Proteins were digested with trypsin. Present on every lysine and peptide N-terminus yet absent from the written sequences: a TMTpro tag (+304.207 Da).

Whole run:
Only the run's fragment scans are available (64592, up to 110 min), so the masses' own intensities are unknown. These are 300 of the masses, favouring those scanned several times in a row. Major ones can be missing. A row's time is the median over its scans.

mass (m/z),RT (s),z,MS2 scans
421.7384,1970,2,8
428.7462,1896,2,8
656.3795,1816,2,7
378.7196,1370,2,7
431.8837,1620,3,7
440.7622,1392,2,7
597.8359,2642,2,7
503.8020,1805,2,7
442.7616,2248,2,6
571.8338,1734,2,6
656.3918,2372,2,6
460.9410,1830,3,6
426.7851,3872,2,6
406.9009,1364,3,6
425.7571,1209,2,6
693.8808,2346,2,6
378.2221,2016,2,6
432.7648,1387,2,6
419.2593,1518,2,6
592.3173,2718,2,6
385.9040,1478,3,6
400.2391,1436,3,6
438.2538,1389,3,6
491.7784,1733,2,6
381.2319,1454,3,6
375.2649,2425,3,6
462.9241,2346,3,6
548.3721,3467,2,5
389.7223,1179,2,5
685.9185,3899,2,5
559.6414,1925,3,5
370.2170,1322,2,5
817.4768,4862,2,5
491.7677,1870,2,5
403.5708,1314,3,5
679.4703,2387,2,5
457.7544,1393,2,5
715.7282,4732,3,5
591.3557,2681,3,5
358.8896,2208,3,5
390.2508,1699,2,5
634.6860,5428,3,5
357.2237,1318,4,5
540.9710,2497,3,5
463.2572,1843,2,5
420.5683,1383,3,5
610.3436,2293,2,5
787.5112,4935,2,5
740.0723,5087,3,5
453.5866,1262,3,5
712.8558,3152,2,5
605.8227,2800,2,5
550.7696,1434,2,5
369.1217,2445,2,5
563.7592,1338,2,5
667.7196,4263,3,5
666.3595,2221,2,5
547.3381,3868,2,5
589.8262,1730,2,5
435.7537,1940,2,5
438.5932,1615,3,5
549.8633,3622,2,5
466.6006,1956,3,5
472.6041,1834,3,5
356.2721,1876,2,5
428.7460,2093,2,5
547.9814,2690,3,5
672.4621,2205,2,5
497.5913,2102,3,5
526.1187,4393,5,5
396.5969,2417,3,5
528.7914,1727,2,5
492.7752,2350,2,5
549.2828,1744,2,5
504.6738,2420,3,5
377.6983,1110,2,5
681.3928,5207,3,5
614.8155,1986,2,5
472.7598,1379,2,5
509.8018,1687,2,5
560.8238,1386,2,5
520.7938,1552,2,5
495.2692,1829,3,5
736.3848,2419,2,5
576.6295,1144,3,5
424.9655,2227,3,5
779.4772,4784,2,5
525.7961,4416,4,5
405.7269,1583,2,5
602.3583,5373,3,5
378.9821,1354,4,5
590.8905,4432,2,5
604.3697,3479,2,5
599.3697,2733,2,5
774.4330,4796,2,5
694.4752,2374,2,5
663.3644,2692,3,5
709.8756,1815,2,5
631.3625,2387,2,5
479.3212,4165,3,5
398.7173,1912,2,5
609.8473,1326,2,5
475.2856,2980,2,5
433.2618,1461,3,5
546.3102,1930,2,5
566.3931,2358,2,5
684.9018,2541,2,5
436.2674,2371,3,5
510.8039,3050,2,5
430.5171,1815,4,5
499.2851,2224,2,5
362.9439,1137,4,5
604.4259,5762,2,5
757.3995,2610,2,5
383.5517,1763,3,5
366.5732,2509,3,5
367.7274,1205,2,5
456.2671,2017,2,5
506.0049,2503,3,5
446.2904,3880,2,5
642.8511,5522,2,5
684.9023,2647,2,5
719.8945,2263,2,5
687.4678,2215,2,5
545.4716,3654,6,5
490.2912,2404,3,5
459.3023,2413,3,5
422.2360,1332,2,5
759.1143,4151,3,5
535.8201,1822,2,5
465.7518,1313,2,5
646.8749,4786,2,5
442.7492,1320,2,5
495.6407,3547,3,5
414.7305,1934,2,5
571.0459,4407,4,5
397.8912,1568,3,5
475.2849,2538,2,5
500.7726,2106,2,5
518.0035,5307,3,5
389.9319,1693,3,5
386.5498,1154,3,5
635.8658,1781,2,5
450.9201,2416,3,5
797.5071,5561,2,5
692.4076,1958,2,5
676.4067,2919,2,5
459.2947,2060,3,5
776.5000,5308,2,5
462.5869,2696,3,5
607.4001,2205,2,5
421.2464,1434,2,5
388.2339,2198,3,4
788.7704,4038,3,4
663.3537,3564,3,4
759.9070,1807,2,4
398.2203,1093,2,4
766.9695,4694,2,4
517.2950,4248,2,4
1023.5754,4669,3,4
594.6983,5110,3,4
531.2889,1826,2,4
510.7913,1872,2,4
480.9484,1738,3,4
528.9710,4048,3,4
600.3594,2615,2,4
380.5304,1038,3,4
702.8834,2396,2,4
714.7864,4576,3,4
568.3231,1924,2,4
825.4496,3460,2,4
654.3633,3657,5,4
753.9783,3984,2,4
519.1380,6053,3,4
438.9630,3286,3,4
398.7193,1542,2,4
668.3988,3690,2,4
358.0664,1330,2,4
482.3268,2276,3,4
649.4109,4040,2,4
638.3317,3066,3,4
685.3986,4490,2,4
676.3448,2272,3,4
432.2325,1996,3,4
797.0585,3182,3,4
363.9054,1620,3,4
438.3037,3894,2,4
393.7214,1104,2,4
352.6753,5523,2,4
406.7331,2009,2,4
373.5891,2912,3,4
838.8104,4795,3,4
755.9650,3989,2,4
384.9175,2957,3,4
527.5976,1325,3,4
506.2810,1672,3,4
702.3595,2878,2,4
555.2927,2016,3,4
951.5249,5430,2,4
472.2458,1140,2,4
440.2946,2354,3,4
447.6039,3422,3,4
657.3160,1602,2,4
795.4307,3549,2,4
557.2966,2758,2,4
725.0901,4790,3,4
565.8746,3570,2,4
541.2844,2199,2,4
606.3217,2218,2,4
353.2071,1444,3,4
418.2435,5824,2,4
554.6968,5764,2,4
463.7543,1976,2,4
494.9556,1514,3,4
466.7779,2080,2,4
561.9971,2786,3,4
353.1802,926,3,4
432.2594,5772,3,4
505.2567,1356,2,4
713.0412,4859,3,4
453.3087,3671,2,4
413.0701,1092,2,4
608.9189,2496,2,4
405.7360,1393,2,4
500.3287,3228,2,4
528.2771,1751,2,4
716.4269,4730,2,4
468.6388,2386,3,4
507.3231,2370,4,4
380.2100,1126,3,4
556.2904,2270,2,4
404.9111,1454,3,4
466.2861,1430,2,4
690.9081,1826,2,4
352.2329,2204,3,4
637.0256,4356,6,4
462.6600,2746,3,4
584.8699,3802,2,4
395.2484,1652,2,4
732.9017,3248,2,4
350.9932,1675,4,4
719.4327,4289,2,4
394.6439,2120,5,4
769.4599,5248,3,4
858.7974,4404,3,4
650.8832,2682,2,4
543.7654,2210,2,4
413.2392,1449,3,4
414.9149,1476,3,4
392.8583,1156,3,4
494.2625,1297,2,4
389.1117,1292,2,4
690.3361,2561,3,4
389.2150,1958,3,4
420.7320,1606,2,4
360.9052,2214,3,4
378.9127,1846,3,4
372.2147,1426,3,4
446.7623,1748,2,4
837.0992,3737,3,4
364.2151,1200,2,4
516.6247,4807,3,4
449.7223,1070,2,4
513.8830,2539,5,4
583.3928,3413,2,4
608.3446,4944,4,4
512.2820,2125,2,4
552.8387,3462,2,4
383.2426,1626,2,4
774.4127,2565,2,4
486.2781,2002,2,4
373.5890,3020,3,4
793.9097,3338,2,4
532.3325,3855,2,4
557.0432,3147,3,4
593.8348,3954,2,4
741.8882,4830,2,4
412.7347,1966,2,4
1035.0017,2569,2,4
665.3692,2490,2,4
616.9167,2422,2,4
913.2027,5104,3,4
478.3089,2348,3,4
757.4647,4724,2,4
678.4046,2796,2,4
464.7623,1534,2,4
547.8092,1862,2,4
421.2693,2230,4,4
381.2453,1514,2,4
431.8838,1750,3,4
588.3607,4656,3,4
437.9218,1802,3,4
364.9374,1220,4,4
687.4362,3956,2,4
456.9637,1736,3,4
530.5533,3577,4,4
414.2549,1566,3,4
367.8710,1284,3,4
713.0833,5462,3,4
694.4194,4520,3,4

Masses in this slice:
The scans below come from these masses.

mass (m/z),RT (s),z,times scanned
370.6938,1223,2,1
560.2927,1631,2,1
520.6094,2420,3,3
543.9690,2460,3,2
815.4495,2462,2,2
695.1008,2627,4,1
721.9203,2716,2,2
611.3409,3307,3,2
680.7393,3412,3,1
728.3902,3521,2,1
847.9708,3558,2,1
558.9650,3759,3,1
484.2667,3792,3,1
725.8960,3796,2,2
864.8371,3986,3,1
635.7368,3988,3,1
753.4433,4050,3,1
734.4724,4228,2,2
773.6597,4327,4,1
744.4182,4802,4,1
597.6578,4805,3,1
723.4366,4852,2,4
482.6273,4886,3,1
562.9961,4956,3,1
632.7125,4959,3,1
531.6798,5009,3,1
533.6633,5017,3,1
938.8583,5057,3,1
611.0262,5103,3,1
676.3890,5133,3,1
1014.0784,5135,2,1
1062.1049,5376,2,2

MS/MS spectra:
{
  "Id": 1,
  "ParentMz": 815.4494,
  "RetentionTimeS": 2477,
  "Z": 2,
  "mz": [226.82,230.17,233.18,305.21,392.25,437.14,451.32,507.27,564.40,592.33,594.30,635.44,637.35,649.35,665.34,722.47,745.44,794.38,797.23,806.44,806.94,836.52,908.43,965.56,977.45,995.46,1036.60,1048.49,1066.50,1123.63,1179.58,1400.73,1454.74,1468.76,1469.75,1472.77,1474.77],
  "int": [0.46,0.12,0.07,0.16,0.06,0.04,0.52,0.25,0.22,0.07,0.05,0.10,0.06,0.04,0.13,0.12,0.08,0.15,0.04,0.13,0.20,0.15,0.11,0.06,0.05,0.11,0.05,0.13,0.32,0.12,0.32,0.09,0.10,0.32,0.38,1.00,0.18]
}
Sequence: SDSAENSAIK, almost certain, 99%
Matched peaks:
- 305.21: whole tag
- 392.25: b1
- 451.32: y1
- 507.27: b2
- 564.40: y2
- 594.30: b3
- 635.44: y3
- 637.35: a4
- 665.34: b4
- 722.47: y4
- 794.38: b5
- 806.44: parent-H2O²⁺
- 806.94: parent-NH3²⁺
- 836.52: y5
- 908.43: b6
- 965.56: y6
- 977.45: b7-H2O
- 995.46: b7
- 1036.60: y7
- 1048.49: b8-H2O
- 1066.50: b8
- 1123.63: y8
- 1179.58: b9

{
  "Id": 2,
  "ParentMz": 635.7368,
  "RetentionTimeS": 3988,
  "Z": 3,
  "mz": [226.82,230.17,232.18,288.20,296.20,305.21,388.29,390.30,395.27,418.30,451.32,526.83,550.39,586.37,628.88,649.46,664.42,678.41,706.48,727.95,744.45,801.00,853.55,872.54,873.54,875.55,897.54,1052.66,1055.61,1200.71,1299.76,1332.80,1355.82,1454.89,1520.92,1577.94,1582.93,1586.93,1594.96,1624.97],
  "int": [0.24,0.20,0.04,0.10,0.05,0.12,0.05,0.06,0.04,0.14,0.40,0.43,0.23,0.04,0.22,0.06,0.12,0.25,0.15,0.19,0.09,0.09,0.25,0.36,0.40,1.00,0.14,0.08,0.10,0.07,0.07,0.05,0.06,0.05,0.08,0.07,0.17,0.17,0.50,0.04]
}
Sequence: LKSDFGVVK, almost certain, 99%
Matched peaks:
- 305.21: whole tag
- 390.30: a1
- 418.30: b1
- 451.32: y1
- 526.83: b4²⁺
- 550.39: y2
- 628.88: b6²⁺
- 649.46: y3
- 678.41: b7²⁺
- 706.48: y4
- 727.95: b8²⁺
- 744.45: y8²⁺
- 853.55: y5
- 1052.66: b4
- 1055.61: y7
- 1355.82: b7
- 1454.89: b8

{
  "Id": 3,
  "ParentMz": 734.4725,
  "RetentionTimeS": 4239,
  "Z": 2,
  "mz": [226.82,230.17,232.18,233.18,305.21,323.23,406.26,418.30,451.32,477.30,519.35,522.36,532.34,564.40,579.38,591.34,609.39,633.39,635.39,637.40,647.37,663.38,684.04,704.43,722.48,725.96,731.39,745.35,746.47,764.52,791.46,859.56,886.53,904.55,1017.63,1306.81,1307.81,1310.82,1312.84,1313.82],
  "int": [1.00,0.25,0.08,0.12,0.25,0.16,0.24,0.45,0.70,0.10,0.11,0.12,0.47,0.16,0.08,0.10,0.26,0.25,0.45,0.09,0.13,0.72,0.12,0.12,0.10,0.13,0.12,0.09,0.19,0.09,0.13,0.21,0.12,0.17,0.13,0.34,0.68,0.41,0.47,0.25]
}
Sequence: TANLSLLK, almost certain, 99%
Matched peaks:
- 305.21: whole tag
- 406.26: b1
- 451.32: y1
- 477.30: b2
- 564.40: y2
- 591.34: b3
- 704.43: b4
- 725.96: parent-NH3²⁺
- 764.52: y4
- 791.46: b5
- 886.53: b6-H2O
- 904.55: b6
- 1017.63: b7
Further peaks fit a co-eluting peptide: TLNLISAK (2+), giving b2 519.35, y2 522.36, y3 609.39, b3 633.39, y4 722.48, b4 746.47, b5 859.56

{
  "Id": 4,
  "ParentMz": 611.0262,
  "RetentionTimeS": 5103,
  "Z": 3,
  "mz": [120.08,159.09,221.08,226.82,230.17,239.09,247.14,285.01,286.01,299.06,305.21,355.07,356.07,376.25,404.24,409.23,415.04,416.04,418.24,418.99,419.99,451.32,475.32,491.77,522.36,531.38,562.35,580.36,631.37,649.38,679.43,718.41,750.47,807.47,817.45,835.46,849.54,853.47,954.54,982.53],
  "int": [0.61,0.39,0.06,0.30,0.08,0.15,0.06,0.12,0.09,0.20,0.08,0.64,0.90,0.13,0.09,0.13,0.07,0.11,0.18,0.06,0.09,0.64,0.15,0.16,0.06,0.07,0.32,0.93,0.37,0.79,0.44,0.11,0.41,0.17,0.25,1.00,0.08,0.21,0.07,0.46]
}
Sequence: AVSSWFVAVEK, almost certain, 99%
Matched peaks:
- 120.08: F immonium
- 159.09: W immonium
- 247.14: int. FV
- 305.21: whole tag
- 376.25: b1
- 451.32: y1
- 475.32: b2
- 562.35: b3
- 580.36: y2
- 631.37: b4-H2O
- 649.38: b4
- 679.43: y3
- 750.47: y4
- 807.47: a5
- 817.45: b5-H2O
- 835.46: b5
- 849.54: y5
- 954.54: a6
- 982.53: b6

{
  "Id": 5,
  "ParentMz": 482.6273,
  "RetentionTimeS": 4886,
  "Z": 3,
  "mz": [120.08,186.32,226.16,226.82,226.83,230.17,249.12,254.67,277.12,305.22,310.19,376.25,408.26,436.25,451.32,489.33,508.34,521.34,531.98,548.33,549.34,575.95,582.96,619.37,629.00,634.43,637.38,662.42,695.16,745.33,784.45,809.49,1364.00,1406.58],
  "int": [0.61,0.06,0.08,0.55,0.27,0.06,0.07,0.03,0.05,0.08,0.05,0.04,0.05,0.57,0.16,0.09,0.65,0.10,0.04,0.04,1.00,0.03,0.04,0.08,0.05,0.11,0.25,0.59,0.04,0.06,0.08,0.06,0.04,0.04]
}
Sequence: MLIFEGK, almost certain, 99%
Matched peaks:
- 120.08: F immonium
- 226.16: y1²⁺
- 249.12: int. FE-CO
- 254.67: y2²⁺
- 277.12: int. FE
- 305.22: whole tag
- 310.19: y3-H2O²⁺
- 408.26: a1
- 436.25: b1
- 451.32: y1
- 508.34: y2
- 521.34: a2
- 549.34: b2
- 619.37: y3-H2O
- 634.43: a3
- 637.38: y3
- 662.42: b3
- 784.45: y4
- 809.49: b4

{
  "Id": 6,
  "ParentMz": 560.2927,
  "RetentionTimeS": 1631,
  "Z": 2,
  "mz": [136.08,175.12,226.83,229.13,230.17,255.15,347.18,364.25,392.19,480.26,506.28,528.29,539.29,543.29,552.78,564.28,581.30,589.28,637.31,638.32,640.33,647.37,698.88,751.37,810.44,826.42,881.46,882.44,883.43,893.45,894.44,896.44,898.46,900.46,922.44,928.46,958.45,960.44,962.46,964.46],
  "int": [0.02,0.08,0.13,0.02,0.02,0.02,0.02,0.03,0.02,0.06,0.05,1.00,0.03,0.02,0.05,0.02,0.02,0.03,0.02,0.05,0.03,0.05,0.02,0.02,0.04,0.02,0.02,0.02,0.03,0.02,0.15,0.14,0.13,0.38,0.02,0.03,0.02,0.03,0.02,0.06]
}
Sequence: SM[+15.9949]TAYAR, highly likely, 90%
Matched peaks:
- 136.08: Y immonium
- 175.12: y1
- 229.13: y2-NH3
- 364.25: a1
- 392.19: y3-NH3
- 480.26: y4
- 528.29: parent-CH4SO²⁺
- 539.29: b2
- 564.28: y5-NH3
- 581.30: y5
- 640.33: b3
- 647.37: b4-CH4SO
- 810.44: b5-CH4SO
- 881.46: b6-CH4SO

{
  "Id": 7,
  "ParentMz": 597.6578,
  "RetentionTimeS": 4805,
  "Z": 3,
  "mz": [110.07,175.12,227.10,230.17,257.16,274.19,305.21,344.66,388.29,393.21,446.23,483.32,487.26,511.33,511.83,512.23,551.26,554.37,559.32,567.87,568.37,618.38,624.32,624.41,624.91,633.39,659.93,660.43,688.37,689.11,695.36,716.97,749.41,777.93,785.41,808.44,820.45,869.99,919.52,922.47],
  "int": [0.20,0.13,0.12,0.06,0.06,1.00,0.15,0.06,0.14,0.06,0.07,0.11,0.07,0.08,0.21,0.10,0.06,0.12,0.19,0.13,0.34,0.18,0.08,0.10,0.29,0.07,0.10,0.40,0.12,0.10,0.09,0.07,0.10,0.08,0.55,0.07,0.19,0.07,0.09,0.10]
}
Sequence: AELMAVLAHAGM[+15.9949]TR, almost certain, 99%
Matched peaks:
- 110.07: H immonium
- 175.12: y1
- 305.21: whole tag
- 344.66: y6²⁺
- 487.26: y5-CH4SO
- 551.26: y5
- 618.38: b3
- 624.32: y6-CH4SO
- 695.36: y7-CH4SO
- 749.41: b4
- 808.44: y8-CH4SO
- 820.45: b5
- 919.52: b6
Further peaks fit a co-eluting peptide: LKDGLLAIAEKHPEIGDVR (5+), giving y2 274.19, y4 446.23, y5 559.32, y7 785.41, y8 922.47

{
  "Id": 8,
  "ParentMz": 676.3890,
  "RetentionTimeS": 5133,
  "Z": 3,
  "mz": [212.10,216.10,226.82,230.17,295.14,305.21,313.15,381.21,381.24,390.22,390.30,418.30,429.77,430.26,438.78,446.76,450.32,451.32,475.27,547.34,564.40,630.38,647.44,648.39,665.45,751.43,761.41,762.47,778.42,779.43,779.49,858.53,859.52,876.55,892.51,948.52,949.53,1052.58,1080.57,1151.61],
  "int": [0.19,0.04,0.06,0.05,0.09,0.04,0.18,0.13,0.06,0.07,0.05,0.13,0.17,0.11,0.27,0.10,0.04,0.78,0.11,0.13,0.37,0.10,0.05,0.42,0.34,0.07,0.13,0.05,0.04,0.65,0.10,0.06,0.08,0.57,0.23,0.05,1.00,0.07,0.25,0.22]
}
Sequence: IETMLGMAPNTLK, almost certain, 99%
Matched peaks:
- 212.10: int. PN
- 216.10: int. NT
- 295.14: int. PNT-H2O
- 305.21: whole tag
- 313.15: int. PNT
- 381.24: y4-H2O²⁺
- 390.30: a1
- 418.30: b1
- 429.77: y5-H2O²⁺
- 430.26: y5-NH3²⁺
- 438.78: y5²⁺
- 451.32: y1
- 547.34: b2
- 564.40: y2
- 630.38: b3-H2O
- 647.44: y3-H2O
- 648.39: b3
- 665.45: y3
- 751.43: a4
- 761.41: b4-H2O
- 762.47: y4-NH3
- 779.43: b4
- 779.49: y4
- 858.53: y5-H2O
- 859.52: y5-NH3
- 876.55: y5
- 892.51: b5
- 949.53: b6
- 1052.58: a7
- 1080.57: b7
- 1151.61: b8

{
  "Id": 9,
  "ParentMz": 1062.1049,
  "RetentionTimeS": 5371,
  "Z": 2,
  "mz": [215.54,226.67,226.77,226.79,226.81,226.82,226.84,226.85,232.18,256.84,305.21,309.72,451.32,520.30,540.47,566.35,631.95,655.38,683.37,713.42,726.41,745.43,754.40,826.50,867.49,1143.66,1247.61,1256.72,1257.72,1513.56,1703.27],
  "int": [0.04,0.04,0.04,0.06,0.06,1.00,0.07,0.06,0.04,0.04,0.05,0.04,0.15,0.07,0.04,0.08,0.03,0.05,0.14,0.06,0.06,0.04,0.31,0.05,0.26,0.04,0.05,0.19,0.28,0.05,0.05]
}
Sequence: SQYAIPGLYLFDK, almost certain, 99%
Matched peaks:
- 305.21: whole tag
- 451.32: y1
- 520.30: b2
- 566.35: y2
- 655.38: a3
- 683.37: b3
- 713.42: y3
- 726.41: a4
- 754.40: b4
- 826.50: y4
- 867.49: b5
- 1256.72: y8
- 1257.72: y8 iso1

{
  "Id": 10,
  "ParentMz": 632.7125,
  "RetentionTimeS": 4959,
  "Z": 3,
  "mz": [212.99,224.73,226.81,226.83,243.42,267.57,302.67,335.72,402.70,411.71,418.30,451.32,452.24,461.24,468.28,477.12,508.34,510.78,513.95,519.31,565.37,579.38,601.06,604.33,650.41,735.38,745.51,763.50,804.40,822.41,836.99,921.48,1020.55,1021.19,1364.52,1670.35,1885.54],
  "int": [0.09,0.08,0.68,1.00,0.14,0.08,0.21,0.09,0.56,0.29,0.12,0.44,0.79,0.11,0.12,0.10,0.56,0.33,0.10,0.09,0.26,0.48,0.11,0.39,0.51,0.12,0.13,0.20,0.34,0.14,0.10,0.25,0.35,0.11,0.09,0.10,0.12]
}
Sequence: NNAMSVVILAAGK, almost certain, 99%
Matched peaks:
- 451.32: y1
- 508.34: y2
- 579.38: y3
- 604.33: b3
- 650.41: y4
- 735.38: b4
- 763.50: y5
- 804.40: b5-H2O
- 822.41: b5
- 921.48: b6
- 1020.55: b7

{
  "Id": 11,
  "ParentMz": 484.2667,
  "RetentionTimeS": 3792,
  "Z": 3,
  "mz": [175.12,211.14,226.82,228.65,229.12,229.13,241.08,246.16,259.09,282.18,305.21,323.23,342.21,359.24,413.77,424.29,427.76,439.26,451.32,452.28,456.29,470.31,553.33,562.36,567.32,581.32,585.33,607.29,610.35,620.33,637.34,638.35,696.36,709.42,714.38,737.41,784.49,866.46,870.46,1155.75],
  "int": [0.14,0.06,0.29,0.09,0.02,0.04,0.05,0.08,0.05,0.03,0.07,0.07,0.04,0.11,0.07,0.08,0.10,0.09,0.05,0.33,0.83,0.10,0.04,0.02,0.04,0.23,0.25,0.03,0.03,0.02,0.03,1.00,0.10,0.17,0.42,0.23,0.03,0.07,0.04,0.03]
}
Sequence: FEGVEEPLAR, almost certain, 99%
Matched peaks:
- 175.12: y1
- 211.14: int. PL
- 228.65: y4²⁺
- 229.12: int. VE
- 229.13: y2-NH3
- 241.08: int. EE-H2O
- 246.16: y2
- 259.09: int. EE
- 282.18: int. PLA
- 305.21: whole tag
- 342.21: y3-NH3
- 359.24: y3
- 424.29: a1
- 439.26: y4-NH3
- 452.28: b1
- 456.29: y4
- 553.33: a2
- 567.32: y5-H2O
- 581.32: b2
- 585.33: y5
- 610.35: a3
- 620.33: b3-H2O
- 638.35: b3
- 696.36: y6-H2O
- 709.42: a4
- 714.38: y6
- 737.41: b4
- 866.46: b5
- 870.46: y8

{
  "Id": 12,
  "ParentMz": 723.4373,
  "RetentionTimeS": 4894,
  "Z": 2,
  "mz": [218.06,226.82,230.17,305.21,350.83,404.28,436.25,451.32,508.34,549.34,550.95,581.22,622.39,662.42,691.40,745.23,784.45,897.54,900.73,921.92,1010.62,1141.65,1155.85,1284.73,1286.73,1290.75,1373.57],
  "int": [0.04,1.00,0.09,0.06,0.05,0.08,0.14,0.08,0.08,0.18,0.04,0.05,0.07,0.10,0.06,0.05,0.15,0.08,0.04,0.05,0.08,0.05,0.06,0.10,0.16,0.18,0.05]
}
The same neutral mass as scan 5, in a different charge state and at about the same time. Shared peaks include that scan's b1, b2, b3, y1, y2 and y4.
Sequence: MLIFEGK, almost certain, 99%
Matched peaks:
- 305.21: whole tag
- 436.25: b1
- 451.32: y1
- 508.34: y2
- 549.34: b2
- 662.42: b3
- 784.45: y4
- 897.54: y5
- 1010.62: y6

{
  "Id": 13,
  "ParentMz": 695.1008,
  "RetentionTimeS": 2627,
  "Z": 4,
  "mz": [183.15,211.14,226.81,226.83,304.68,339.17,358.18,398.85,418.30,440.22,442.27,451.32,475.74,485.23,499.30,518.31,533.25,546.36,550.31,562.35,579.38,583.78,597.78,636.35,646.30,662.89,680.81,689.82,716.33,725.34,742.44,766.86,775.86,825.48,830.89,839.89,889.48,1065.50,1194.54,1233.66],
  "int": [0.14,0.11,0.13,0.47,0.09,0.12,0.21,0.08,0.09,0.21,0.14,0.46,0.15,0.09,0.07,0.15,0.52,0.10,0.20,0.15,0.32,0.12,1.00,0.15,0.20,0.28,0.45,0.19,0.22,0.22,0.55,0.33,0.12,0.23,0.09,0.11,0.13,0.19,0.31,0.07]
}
Sequence: HGHNEADEPSATQPLM[+15.9949]YQK, almost certain, 99%
Matched peaks:
- 183.15: int. PL-CO
- 211.14: int. PL
- 358.18: int. PLM[+15.9949]
- 398.85: b8³⁺
- 440.22: b5²⁺
- 442.27: b1
- 451.32: y1
- 475.74: b6²⁺
- 485.23: int. PSATQ
- 499.30: b2
- 518.31: y6-CH4SO²⁺
- 533.25: b7²⁺
- 550.31: y6²⁺
- 562.35: y2-NH3
- 579.38: y2
- 597.78: b8²⁺
- 636.35: b3
- 646.30: b9²⁺
- 680.81: b10-H2O²⁺
- 689.82: b10²⁺
- 716.33: b11-H2O²⁺
- 725.34: b11²⁺
- 742.44: y3
- 766.86: b12-H2O²⁺
- 775.86: b12²⁺
- 825.48: y4-CH4SO
- 830.89: b13-H2O²⁺
- 839.89: b13²⁺
- 889.48: y4
- 1065.50: b7
- 1194.54: b8

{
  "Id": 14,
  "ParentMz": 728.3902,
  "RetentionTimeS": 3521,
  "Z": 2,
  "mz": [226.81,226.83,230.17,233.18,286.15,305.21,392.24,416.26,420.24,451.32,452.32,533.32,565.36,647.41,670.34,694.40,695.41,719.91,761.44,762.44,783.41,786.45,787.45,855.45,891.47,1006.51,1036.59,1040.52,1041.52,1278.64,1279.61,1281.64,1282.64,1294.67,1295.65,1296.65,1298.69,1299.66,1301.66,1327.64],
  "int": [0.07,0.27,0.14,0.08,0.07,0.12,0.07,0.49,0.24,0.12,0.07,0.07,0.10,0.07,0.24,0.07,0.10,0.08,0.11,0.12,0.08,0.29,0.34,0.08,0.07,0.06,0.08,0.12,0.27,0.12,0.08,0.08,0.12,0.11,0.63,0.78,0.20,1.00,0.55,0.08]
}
Sequence: SYDIAADIQR, highly likely, 90%
Matched peaks:
- 286.15: y2-NH3
- 305.21: whole tag
- 392.24: b1
- 416.26: y3
- 670.34: b3
- 783.41: b4
- 786.45: y7
- 1040.52: b7

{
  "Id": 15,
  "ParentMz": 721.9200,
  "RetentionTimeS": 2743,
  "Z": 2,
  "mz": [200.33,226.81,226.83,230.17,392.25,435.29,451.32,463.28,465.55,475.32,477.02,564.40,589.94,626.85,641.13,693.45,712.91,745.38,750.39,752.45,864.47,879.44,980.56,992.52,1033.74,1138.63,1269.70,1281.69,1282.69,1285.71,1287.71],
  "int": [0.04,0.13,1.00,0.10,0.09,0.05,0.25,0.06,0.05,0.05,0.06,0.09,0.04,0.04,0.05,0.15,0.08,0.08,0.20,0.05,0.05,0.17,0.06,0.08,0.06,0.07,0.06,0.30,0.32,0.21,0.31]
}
Sequence: SATADEIK, highly likely, 85%
Matched peaks:
- 392.25: b1
- 435.29: a2
- 451.32: y1
- 463.28: b2
- 564.40: y2
- 693.45: y3
- 712.91: parent-H2O²⁺
- 750.39: b5
- 879.44: b6
- 980.56: y6
- 992.52: b7

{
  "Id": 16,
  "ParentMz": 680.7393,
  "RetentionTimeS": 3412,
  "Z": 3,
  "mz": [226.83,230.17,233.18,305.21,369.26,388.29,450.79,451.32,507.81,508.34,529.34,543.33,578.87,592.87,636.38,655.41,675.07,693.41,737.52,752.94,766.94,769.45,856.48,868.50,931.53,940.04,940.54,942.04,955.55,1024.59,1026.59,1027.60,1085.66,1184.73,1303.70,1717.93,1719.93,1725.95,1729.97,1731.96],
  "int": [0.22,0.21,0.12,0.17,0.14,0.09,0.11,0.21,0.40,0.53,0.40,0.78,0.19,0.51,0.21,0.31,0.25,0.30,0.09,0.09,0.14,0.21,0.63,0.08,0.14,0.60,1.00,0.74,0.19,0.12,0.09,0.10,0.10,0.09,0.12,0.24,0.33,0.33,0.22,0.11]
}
Sequence: KYNAVSNFGK, almost certain, 99%
Matched peaks:
- 305.21: whole tag
- 369.26: b1²⁺
- 450.79: b2²⁺
- 451.32: y1
- 507.81: b3²⁺
- 508.34: y2
- 543.33: b4²⁺
- 592.87: b5²⁺
- 636.38: b6²⁺
- 655.41: y3
- 675.07: parent-NH3³⁺
- 693.41: b7²⁺
- 737.52: b1
- 766.94: b8²⁺
- 769.45: y4
- 856.48: y5
- 955.55: y6
- 1026.59: y7
- 1027.60: y7 iso1
- 1085.66: b4
- 1184.73: b5
- 1303.70: y9

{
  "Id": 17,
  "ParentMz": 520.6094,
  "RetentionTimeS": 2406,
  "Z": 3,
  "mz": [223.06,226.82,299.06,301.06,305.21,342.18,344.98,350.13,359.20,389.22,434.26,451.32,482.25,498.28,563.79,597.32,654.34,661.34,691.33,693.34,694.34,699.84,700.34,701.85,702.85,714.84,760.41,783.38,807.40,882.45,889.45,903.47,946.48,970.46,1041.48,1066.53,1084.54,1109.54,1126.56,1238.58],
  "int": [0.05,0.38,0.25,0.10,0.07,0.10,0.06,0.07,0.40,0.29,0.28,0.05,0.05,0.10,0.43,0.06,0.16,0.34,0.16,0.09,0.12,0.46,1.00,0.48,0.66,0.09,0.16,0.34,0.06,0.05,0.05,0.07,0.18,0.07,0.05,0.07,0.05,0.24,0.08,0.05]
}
Sequence: EYGEVYRPSR, almost certain, 99%
Matched peaks:
- 305.21: whole tag
- 342.18: y3-NH3
- 350.13: int. YGE
- 359.20: y3
- 389.22: y6²⁺
- 434.26: b1
- 482.25: y8²⁺
- 498.28: y4-NH3
- 563.79: y9²⁺
- 597.32: b2
- 654.34: b3
- 661.34: y5-NH3
- 760.41: y6-NH3
- 783.38: b4
- 882.45: b5
- 889.45: y7-NH3
- 946.48: y8-NH3
- 1109.54: y9-NH3
- 1126.56: y9

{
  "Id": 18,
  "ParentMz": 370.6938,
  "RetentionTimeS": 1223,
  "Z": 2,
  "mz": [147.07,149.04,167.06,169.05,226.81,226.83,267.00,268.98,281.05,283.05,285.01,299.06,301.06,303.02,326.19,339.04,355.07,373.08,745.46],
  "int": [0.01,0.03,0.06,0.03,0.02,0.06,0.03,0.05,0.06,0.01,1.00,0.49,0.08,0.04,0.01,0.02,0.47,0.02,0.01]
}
Sequence: none found

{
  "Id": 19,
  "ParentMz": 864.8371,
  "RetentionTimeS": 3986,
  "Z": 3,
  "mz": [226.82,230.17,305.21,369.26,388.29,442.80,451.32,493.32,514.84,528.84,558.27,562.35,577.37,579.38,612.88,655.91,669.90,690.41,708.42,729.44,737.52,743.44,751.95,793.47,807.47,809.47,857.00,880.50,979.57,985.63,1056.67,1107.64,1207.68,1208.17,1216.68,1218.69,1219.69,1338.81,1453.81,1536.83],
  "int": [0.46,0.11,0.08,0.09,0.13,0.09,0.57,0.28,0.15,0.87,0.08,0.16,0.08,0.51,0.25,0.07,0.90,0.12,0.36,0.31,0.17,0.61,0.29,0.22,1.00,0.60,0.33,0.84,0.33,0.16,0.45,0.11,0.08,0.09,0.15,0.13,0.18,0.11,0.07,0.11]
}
Sequence: KFTAPANFQVATEQK, almost certain, 99%
Matched peaks:
- 305.21: whole tag
- 369.26: b1²⁺
- 442.80: b2²⁺
- 451.32: y1
- 493.32: b3²⁺
- 528.84: b4²⁺
- 558.27: int. PANFQ
- 562.35: y2-NH3
- 577.37: b5²⁺
- 579.38: y2
- 612.88: b6²⁺
- 669.90: b7²⁺
- 690.41: y3-H2O
- 708.42: y3
- 737.52: b1
- 743.44: b8²⁺
- 807.47: b9²⁺
- 809.47: y4
- 857.00: b10²⁺
- 880.50: y5
- 979.57: y6
- 985.63: b3
- 1056.67: b4
- 1107.64: y7
- 1338.81: b7
- 1536.83: y11

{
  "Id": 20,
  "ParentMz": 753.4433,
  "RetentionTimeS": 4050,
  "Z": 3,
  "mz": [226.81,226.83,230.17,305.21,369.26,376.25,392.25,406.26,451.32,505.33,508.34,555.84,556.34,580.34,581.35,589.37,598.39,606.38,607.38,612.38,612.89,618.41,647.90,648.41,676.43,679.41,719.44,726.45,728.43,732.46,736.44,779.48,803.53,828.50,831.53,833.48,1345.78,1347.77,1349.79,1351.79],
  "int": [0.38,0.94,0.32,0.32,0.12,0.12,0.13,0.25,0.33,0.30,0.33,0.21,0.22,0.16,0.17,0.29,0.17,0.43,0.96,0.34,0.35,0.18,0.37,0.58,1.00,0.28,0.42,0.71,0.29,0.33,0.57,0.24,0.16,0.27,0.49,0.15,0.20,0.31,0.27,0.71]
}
Sequence: KPEFLAMNPNGK, almost certain, 98%
Matched peaks:
- 305.21: whole tag
- 369.26: b1²⁺
- 451.32: y1
- 508.34: y2
- 555.84: b4²⁺
- 556.34: b4²⁺ iso1
- 612.38: b5²⁺
- 612.89: b5²⁺ iso1
- 647.90: b6²⁺
- 648.41: b6²⁺ iso1
- 719.44: y4
- 833.48: y5

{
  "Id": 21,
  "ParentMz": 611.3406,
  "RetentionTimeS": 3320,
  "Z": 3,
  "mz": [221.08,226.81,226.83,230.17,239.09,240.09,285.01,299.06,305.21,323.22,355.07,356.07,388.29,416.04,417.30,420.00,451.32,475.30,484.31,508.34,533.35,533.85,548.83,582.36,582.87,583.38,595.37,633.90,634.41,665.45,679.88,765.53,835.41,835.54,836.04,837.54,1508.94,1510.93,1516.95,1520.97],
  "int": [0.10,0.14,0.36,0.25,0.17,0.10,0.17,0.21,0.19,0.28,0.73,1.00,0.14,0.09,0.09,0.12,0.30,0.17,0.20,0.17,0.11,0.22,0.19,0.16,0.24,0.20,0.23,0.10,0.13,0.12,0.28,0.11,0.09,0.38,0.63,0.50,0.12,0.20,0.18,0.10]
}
Sequence: unidentified

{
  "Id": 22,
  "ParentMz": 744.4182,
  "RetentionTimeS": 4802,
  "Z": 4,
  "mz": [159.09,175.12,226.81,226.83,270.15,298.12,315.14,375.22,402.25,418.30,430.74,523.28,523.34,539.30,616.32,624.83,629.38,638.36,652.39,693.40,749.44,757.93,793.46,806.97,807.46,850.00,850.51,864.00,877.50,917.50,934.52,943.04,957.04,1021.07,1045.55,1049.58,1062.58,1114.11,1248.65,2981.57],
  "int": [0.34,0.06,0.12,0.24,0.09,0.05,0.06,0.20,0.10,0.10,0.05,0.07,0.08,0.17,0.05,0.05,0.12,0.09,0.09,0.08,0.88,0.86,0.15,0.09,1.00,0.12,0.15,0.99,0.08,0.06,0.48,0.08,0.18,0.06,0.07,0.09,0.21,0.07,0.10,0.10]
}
Sequence: LLTGLSRPDAGEVLWQGQPLHQVR, almost certain, 99%
Matched peaks:
- 159.09: W immonium
- 175.12: y1
- 270.15: y4²⁺
- 315.14: int. WQ
- 375.22: y6²⁺
- 402.25: y3
- 418.30: b1
- 430.74: y7-NH3²⁺
- 523.28: y9-NH3²⁺
- 523.34: b7²⁺
- 539.30: y4
- 616.32: y10-NH3²⁺
- 624.83: y10²⁺
- 629.38: b9²⁺
- 652.39: y5
- 693.40: b11²⁺
- 749.44: y6
- 757.93: b12²⁺
- 807.46: b13²⁺
- 864.00: b14²⁺
- 877.50: y7
- 917.50: y8-NH3
- 934.52: y8
- 957.04: b15²⁺
- 1021.07: b16²⁺
- 1045.55: y9-NH3
- 1049.58: b17²⁺
- 1062.58: y9
- 1248.65: y10

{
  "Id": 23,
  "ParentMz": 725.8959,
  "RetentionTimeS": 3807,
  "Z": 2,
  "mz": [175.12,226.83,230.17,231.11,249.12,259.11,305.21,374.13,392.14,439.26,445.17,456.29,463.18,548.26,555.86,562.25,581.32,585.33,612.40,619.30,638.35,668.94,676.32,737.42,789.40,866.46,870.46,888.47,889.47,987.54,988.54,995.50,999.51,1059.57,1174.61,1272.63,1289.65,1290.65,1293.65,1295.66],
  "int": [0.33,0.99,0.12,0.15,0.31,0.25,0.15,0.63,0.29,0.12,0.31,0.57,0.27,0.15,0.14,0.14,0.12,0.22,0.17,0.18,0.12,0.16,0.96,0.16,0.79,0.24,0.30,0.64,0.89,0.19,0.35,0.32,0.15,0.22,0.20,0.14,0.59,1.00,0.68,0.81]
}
Same neutral mass as scan 11, in a different charge state and at about the same time. Shared peaks include that scan's b2, b3, b4, b5, y1, y4, y5 and y8.
Sequence: FEGVEEPLAR, almost certain, 99%
Matched peaks:
- 175.12: y1
- 305.21: whole tag
- 439.26: y4-NH3
- 456.29: y4
- 581.32: b2
- 585.33: y5
- 638.35: b3
- 737.42: b4
- 866.46: b5
- 870.46: y8
- 995.50: b6
- 999.51: y9

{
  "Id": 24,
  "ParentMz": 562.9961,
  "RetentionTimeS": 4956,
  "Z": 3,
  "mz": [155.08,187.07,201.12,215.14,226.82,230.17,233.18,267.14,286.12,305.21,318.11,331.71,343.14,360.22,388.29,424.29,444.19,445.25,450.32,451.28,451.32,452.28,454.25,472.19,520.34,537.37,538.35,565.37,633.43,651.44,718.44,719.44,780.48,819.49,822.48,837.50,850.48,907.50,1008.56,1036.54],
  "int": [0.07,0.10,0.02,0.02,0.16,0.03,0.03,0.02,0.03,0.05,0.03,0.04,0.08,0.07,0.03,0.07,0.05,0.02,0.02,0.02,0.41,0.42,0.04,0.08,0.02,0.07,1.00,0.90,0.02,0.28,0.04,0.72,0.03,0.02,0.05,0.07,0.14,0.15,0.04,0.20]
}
Sequence: FLPGMGELSK, almost certain, 99%
Matched peaks:
- 155.08: int. PG
- 187.07: int. GE
- 201.12: int. LS
- 286.12: int. PGM
- 305.21: whole tag
- 318.11: int. MGE
- 343.14: int. PGMG
- 424.29: a1
- 451.32: y1
- 452.28: b1
- 472.19: int. PGMGE
- 520.34: y2-H2O
- 537.37: a2
- 538.35: y2
- 565.37: b2
- 633.43: y3-H2O
- 651.44: y3
- 719.44: b4
- 780.48: y4
- 819.49: y5-H2O
- 822.48: a5
- 837.50: y5
- 850.48: b5
- 907.50: b6
- 1008.56: a7
- 1036.54: b7

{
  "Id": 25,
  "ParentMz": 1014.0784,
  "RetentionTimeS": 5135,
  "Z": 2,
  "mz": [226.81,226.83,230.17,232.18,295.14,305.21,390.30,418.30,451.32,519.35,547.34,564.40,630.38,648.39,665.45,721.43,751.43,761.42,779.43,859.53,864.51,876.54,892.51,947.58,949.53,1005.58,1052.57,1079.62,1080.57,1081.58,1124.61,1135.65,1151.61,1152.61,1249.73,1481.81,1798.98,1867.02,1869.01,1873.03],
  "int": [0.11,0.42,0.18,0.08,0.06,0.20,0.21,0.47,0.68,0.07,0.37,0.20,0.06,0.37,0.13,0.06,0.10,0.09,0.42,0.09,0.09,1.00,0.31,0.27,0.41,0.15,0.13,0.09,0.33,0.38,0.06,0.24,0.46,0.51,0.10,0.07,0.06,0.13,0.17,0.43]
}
Same neutral mass as scan 8, in a different charge state and at about the same time. The peaks in common include that scan's b5, b6, b7, b8, y1, y2, y3 and y5.
Sequence: IETMLGMAPNTLK, almost certain, 99%
Matched peaks:
- 305.21: whole tag
- 390.30: a1
- 418.30: b1
- 451.32: y1
- 519.35: a2
- 547.34: b2
- 564.40: y2
- 630.38: b3-H2O
- 648.39: b3
- 665.45: y3
- 751.43: a4
- 761.42: b4-H2O
- 779.43: b4
- 864.51: a5
- 876.54: y5
- 892.51: b5
- 947.58: y6
- 949.53: b6
- 1052.57: a7
- 1080.57: b7
- 1081.58: b7 iso1
- 1135.65: y8
- 1151.61: b8
- 1152.61: b8 iso1

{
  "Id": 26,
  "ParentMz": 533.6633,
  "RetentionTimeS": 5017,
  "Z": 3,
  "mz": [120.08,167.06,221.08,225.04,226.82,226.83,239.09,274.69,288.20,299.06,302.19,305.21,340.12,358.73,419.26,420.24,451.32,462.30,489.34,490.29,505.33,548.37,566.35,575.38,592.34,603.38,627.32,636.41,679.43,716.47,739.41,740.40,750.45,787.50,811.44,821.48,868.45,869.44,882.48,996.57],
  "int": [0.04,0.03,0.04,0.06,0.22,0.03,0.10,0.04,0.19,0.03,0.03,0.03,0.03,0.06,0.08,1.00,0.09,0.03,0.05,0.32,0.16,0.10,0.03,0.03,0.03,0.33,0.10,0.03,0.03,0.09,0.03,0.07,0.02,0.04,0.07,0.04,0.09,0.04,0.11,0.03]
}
Sequence: AIFNAVLDK, highly likely, 90%
Matched peaks:
- 120.08: F immonium
- 305.21: whole tag
- 451.32: y1
- 489.34: b2
- 566.35: y2
- 636.41: b3
- 679.43: y3
- 750.45: b4
- 821.48: b5
Further peaks fit a co-eluting peptide: NALLAALSHDLR (3+), giving y2 288.20, b2 490.29, b3 603.38, y5 627.32, b4 716.47, y6 740.40, b5 787.50, y7 811.44, y8 882.48

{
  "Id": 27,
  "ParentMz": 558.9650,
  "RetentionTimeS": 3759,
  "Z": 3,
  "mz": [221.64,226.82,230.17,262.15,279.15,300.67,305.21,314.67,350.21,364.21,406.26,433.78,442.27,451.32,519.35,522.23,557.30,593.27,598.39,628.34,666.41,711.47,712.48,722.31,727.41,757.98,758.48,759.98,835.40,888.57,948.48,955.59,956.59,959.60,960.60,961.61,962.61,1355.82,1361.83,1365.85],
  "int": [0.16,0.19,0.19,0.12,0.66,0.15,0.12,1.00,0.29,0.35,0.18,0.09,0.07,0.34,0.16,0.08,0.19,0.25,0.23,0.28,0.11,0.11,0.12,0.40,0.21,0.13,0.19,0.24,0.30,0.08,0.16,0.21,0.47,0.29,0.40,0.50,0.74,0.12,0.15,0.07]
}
Sequence: HDAVLIEAMESR, almost certain, 99%
Matched peaks:
- 221.64: b1²⁺
- 262.15: y2
- 279.15: b2²⁺
- 305.21: whole tag
- 314.67: b3²⁺
- 364.21: b4²⁺
- 442.27: b1
- 522.23: y4
- 557.30: b2
- 593.27: y5
- 628.34: b3
- 722.31: y6
- 727.41: b4
- 835.40: y7
- 948.48: y8

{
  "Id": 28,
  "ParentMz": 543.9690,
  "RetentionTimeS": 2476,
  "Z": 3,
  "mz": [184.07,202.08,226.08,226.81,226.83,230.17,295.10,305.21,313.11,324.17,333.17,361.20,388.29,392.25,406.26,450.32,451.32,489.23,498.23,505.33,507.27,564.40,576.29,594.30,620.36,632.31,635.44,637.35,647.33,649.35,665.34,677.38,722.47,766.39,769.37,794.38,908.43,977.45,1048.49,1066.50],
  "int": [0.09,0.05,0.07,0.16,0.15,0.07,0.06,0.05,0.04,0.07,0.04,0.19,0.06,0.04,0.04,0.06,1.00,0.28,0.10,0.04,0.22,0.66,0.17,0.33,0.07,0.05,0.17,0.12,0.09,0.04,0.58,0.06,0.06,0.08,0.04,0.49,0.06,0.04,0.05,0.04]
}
Same neutral mass as scan 1, in a different charge state and at about the same time. Recurring here: that scan's b4, b5, b6, b8, y1, y2, y3 and y4.
Sequence: SDSAENSAIK, almost certain, 99%
Matched peaks:
- 184.07: int. NS-H2O
- 202.08: int. NS
- 305.21: whole tag
- 392.25: b1
- 451.32: y1
- 507.27: b2
- 564.40: y2
- 576.29: b3-H2O
- 594.30: b3
- 635.44: y3
- 637.35: a4
- 647.33: b4-H2O
- 665.34: b4
- 722.47: y4
- 766.39: a5
- 794.38: b5
- 908.43: b6
- 977.45: b7-H2O
- 1048.49: b8-H2O
- 1066.50: b8

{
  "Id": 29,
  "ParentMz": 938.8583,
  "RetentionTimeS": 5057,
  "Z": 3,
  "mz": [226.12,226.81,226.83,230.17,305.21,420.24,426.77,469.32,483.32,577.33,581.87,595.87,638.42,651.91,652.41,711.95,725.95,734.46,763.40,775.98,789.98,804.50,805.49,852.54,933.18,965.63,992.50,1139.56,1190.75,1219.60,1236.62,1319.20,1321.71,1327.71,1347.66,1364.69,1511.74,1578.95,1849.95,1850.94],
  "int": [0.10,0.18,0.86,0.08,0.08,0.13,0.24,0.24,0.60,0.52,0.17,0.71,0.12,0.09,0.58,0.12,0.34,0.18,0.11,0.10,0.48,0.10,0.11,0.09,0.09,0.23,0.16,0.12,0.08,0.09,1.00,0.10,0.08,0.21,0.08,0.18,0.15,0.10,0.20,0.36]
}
Sequence: DKIPQLFQPFTQADSTITR, almost certain, 99%
Matched peaks:
- 226.12: int. PQ
- 305.21: whole tag
- 420.24: b1
- 426.77: b2²⁺
- 483.32: b3²⁺
- 577.33: y5
- 595.87: b5²⁺
- 652.41: b6²⁺
- 725.95: b7²⁺
- 763.40: y7
- 789.98: b8²⁺
- 852.54: b2
- 933.18: parent-NH3³⁺
- 965.63: b3
- 992.50: y9
- 1139.56: y10
- 1219.60: y11-NH3
- 1236.62: y11
- 1347.66: y12-NH3
- 1364.69: y12
- 1511.74: y13
- 1578.95: b8
- 1849.95: y16
- 1850.94: y16 iso1

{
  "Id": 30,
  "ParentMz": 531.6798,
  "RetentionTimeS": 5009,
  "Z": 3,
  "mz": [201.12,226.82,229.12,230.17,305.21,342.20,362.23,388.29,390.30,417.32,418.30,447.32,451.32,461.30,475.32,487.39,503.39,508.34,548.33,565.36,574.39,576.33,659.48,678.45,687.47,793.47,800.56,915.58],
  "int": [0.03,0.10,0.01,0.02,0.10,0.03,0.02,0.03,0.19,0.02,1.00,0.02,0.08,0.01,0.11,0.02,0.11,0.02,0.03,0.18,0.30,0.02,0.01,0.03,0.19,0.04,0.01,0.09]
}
Sequence: GIVLLDINK, almost certain, 99%
Matched peaks:
- 305.21: whole tag
- 342.20: int. LLD
- 362.23: b1
- 447.32: a2
- 451.32: y1
- 475.32: b2
- 548.33: y2-NH3
- 565.36: y2
- 574.39: b3
- 659.48: a4
- 678.45: y3
- 687.47: b4
- 793.47: y4
- 800.56: b5
- 915.58: b6

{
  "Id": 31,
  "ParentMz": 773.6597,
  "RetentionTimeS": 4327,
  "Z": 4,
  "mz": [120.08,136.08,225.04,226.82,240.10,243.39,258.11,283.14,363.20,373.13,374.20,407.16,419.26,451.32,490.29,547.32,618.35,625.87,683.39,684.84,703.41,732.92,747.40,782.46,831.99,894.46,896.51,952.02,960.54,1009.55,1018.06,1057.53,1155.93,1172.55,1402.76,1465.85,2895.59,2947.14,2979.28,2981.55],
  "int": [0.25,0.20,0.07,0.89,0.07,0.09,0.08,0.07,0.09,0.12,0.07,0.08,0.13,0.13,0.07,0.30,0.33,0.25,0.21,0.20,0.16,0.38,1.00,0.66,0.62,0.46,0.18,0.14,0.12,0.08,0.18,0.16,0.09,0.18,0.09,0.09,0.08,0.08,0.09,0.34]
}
Sequence: NAGAEFYDQEVVVDKDQLVTSR, almost certain, 99%
Matched peaks:
- 120.08: F immonium
- 136.08: Y immonium
- 240.10: int. QE-H2O
- 258.11: int. QE
- 363.20: y3
- 373.13: int. DQE
- 407.16: int. YDQ
- 419.26: b1
- 490.29: b2
- 547.32: b3
- 618.35: b4
- 625.87: y8²⁺
- 683.39: y9²⁺
- 703.41: y6
- 732.92: y10²⁺
- 747.40: b5
- 782.46: y11²⁺
- 831.99: y12²⁺
- 894.46: b6
- 896.51: y13²⁺
- 952.02: y14-NH3²⁺
- 960.54: y14²⁺
- 1009.55: y15-NH3²⁺
- 1018.06: y15²⁺
- 1057.53: b7
- 1172.55: b8

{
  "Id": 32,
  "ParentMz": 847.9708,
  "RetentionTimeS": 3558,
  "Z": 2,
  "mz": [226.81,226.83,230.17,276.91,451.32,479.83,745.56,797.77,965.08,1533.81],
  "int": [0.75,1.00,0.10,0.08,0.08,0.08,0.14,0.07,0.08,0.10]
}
Sequence: none found

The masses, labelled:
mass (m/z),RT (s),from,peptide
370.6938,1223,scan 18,unknown
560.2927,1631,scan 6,SM[+15.9949]TAYAR
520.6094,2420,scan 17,EYGEVYRPSR
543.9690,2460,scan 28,SDSAENSAIK
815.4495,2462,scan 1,SDSAENSAIK
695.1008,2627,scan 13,HGHNEADEPSATQPLM[+15.9949]YQK
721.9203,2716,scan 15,SATADEIK
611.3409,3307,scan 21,unknown
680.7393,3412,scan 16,KYNAVSNFGK
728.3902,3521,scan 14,SYDIAADIQR
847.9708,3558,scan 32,unknown
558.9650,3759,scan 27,HDAVLIEAMESR
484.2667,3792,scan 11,FEGVEEPLAR
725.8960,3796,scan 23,FEGVEEPLAR
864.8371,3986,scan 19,KFTAPANFQVATEQK
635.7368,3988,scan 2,LKSDFGVVK
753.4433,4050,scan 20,KPEFLAMNPNGK
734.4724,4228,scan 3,TANLSLLK
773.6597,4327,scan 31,NAGAEFYDQEVVVDKDQLVTSR
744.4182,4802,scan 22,LLTGLSRPDAGEVLWQGQPLHQVR
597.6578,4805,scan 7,AELMAVLAHAGM[+15.9949]TR
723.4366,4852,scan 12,MLIFEGK
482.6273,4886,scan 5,MLIFEGK
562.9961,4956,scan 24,FLPGMGELSK
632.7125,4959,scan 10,NNAMSVVILAAGK
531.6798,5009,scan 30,GIVLLDINK
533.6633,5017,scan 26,AIFNAVLDK
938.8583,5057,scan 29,DKIPQLFQPFTQADSTITR
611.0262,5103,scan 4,AVSSWFVAVEK
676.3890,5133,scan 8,IETMLGMAPNTLK
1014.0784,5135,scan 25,IETMLGMAPNTLK
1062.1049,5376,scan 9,SQYAIPGLYLFDK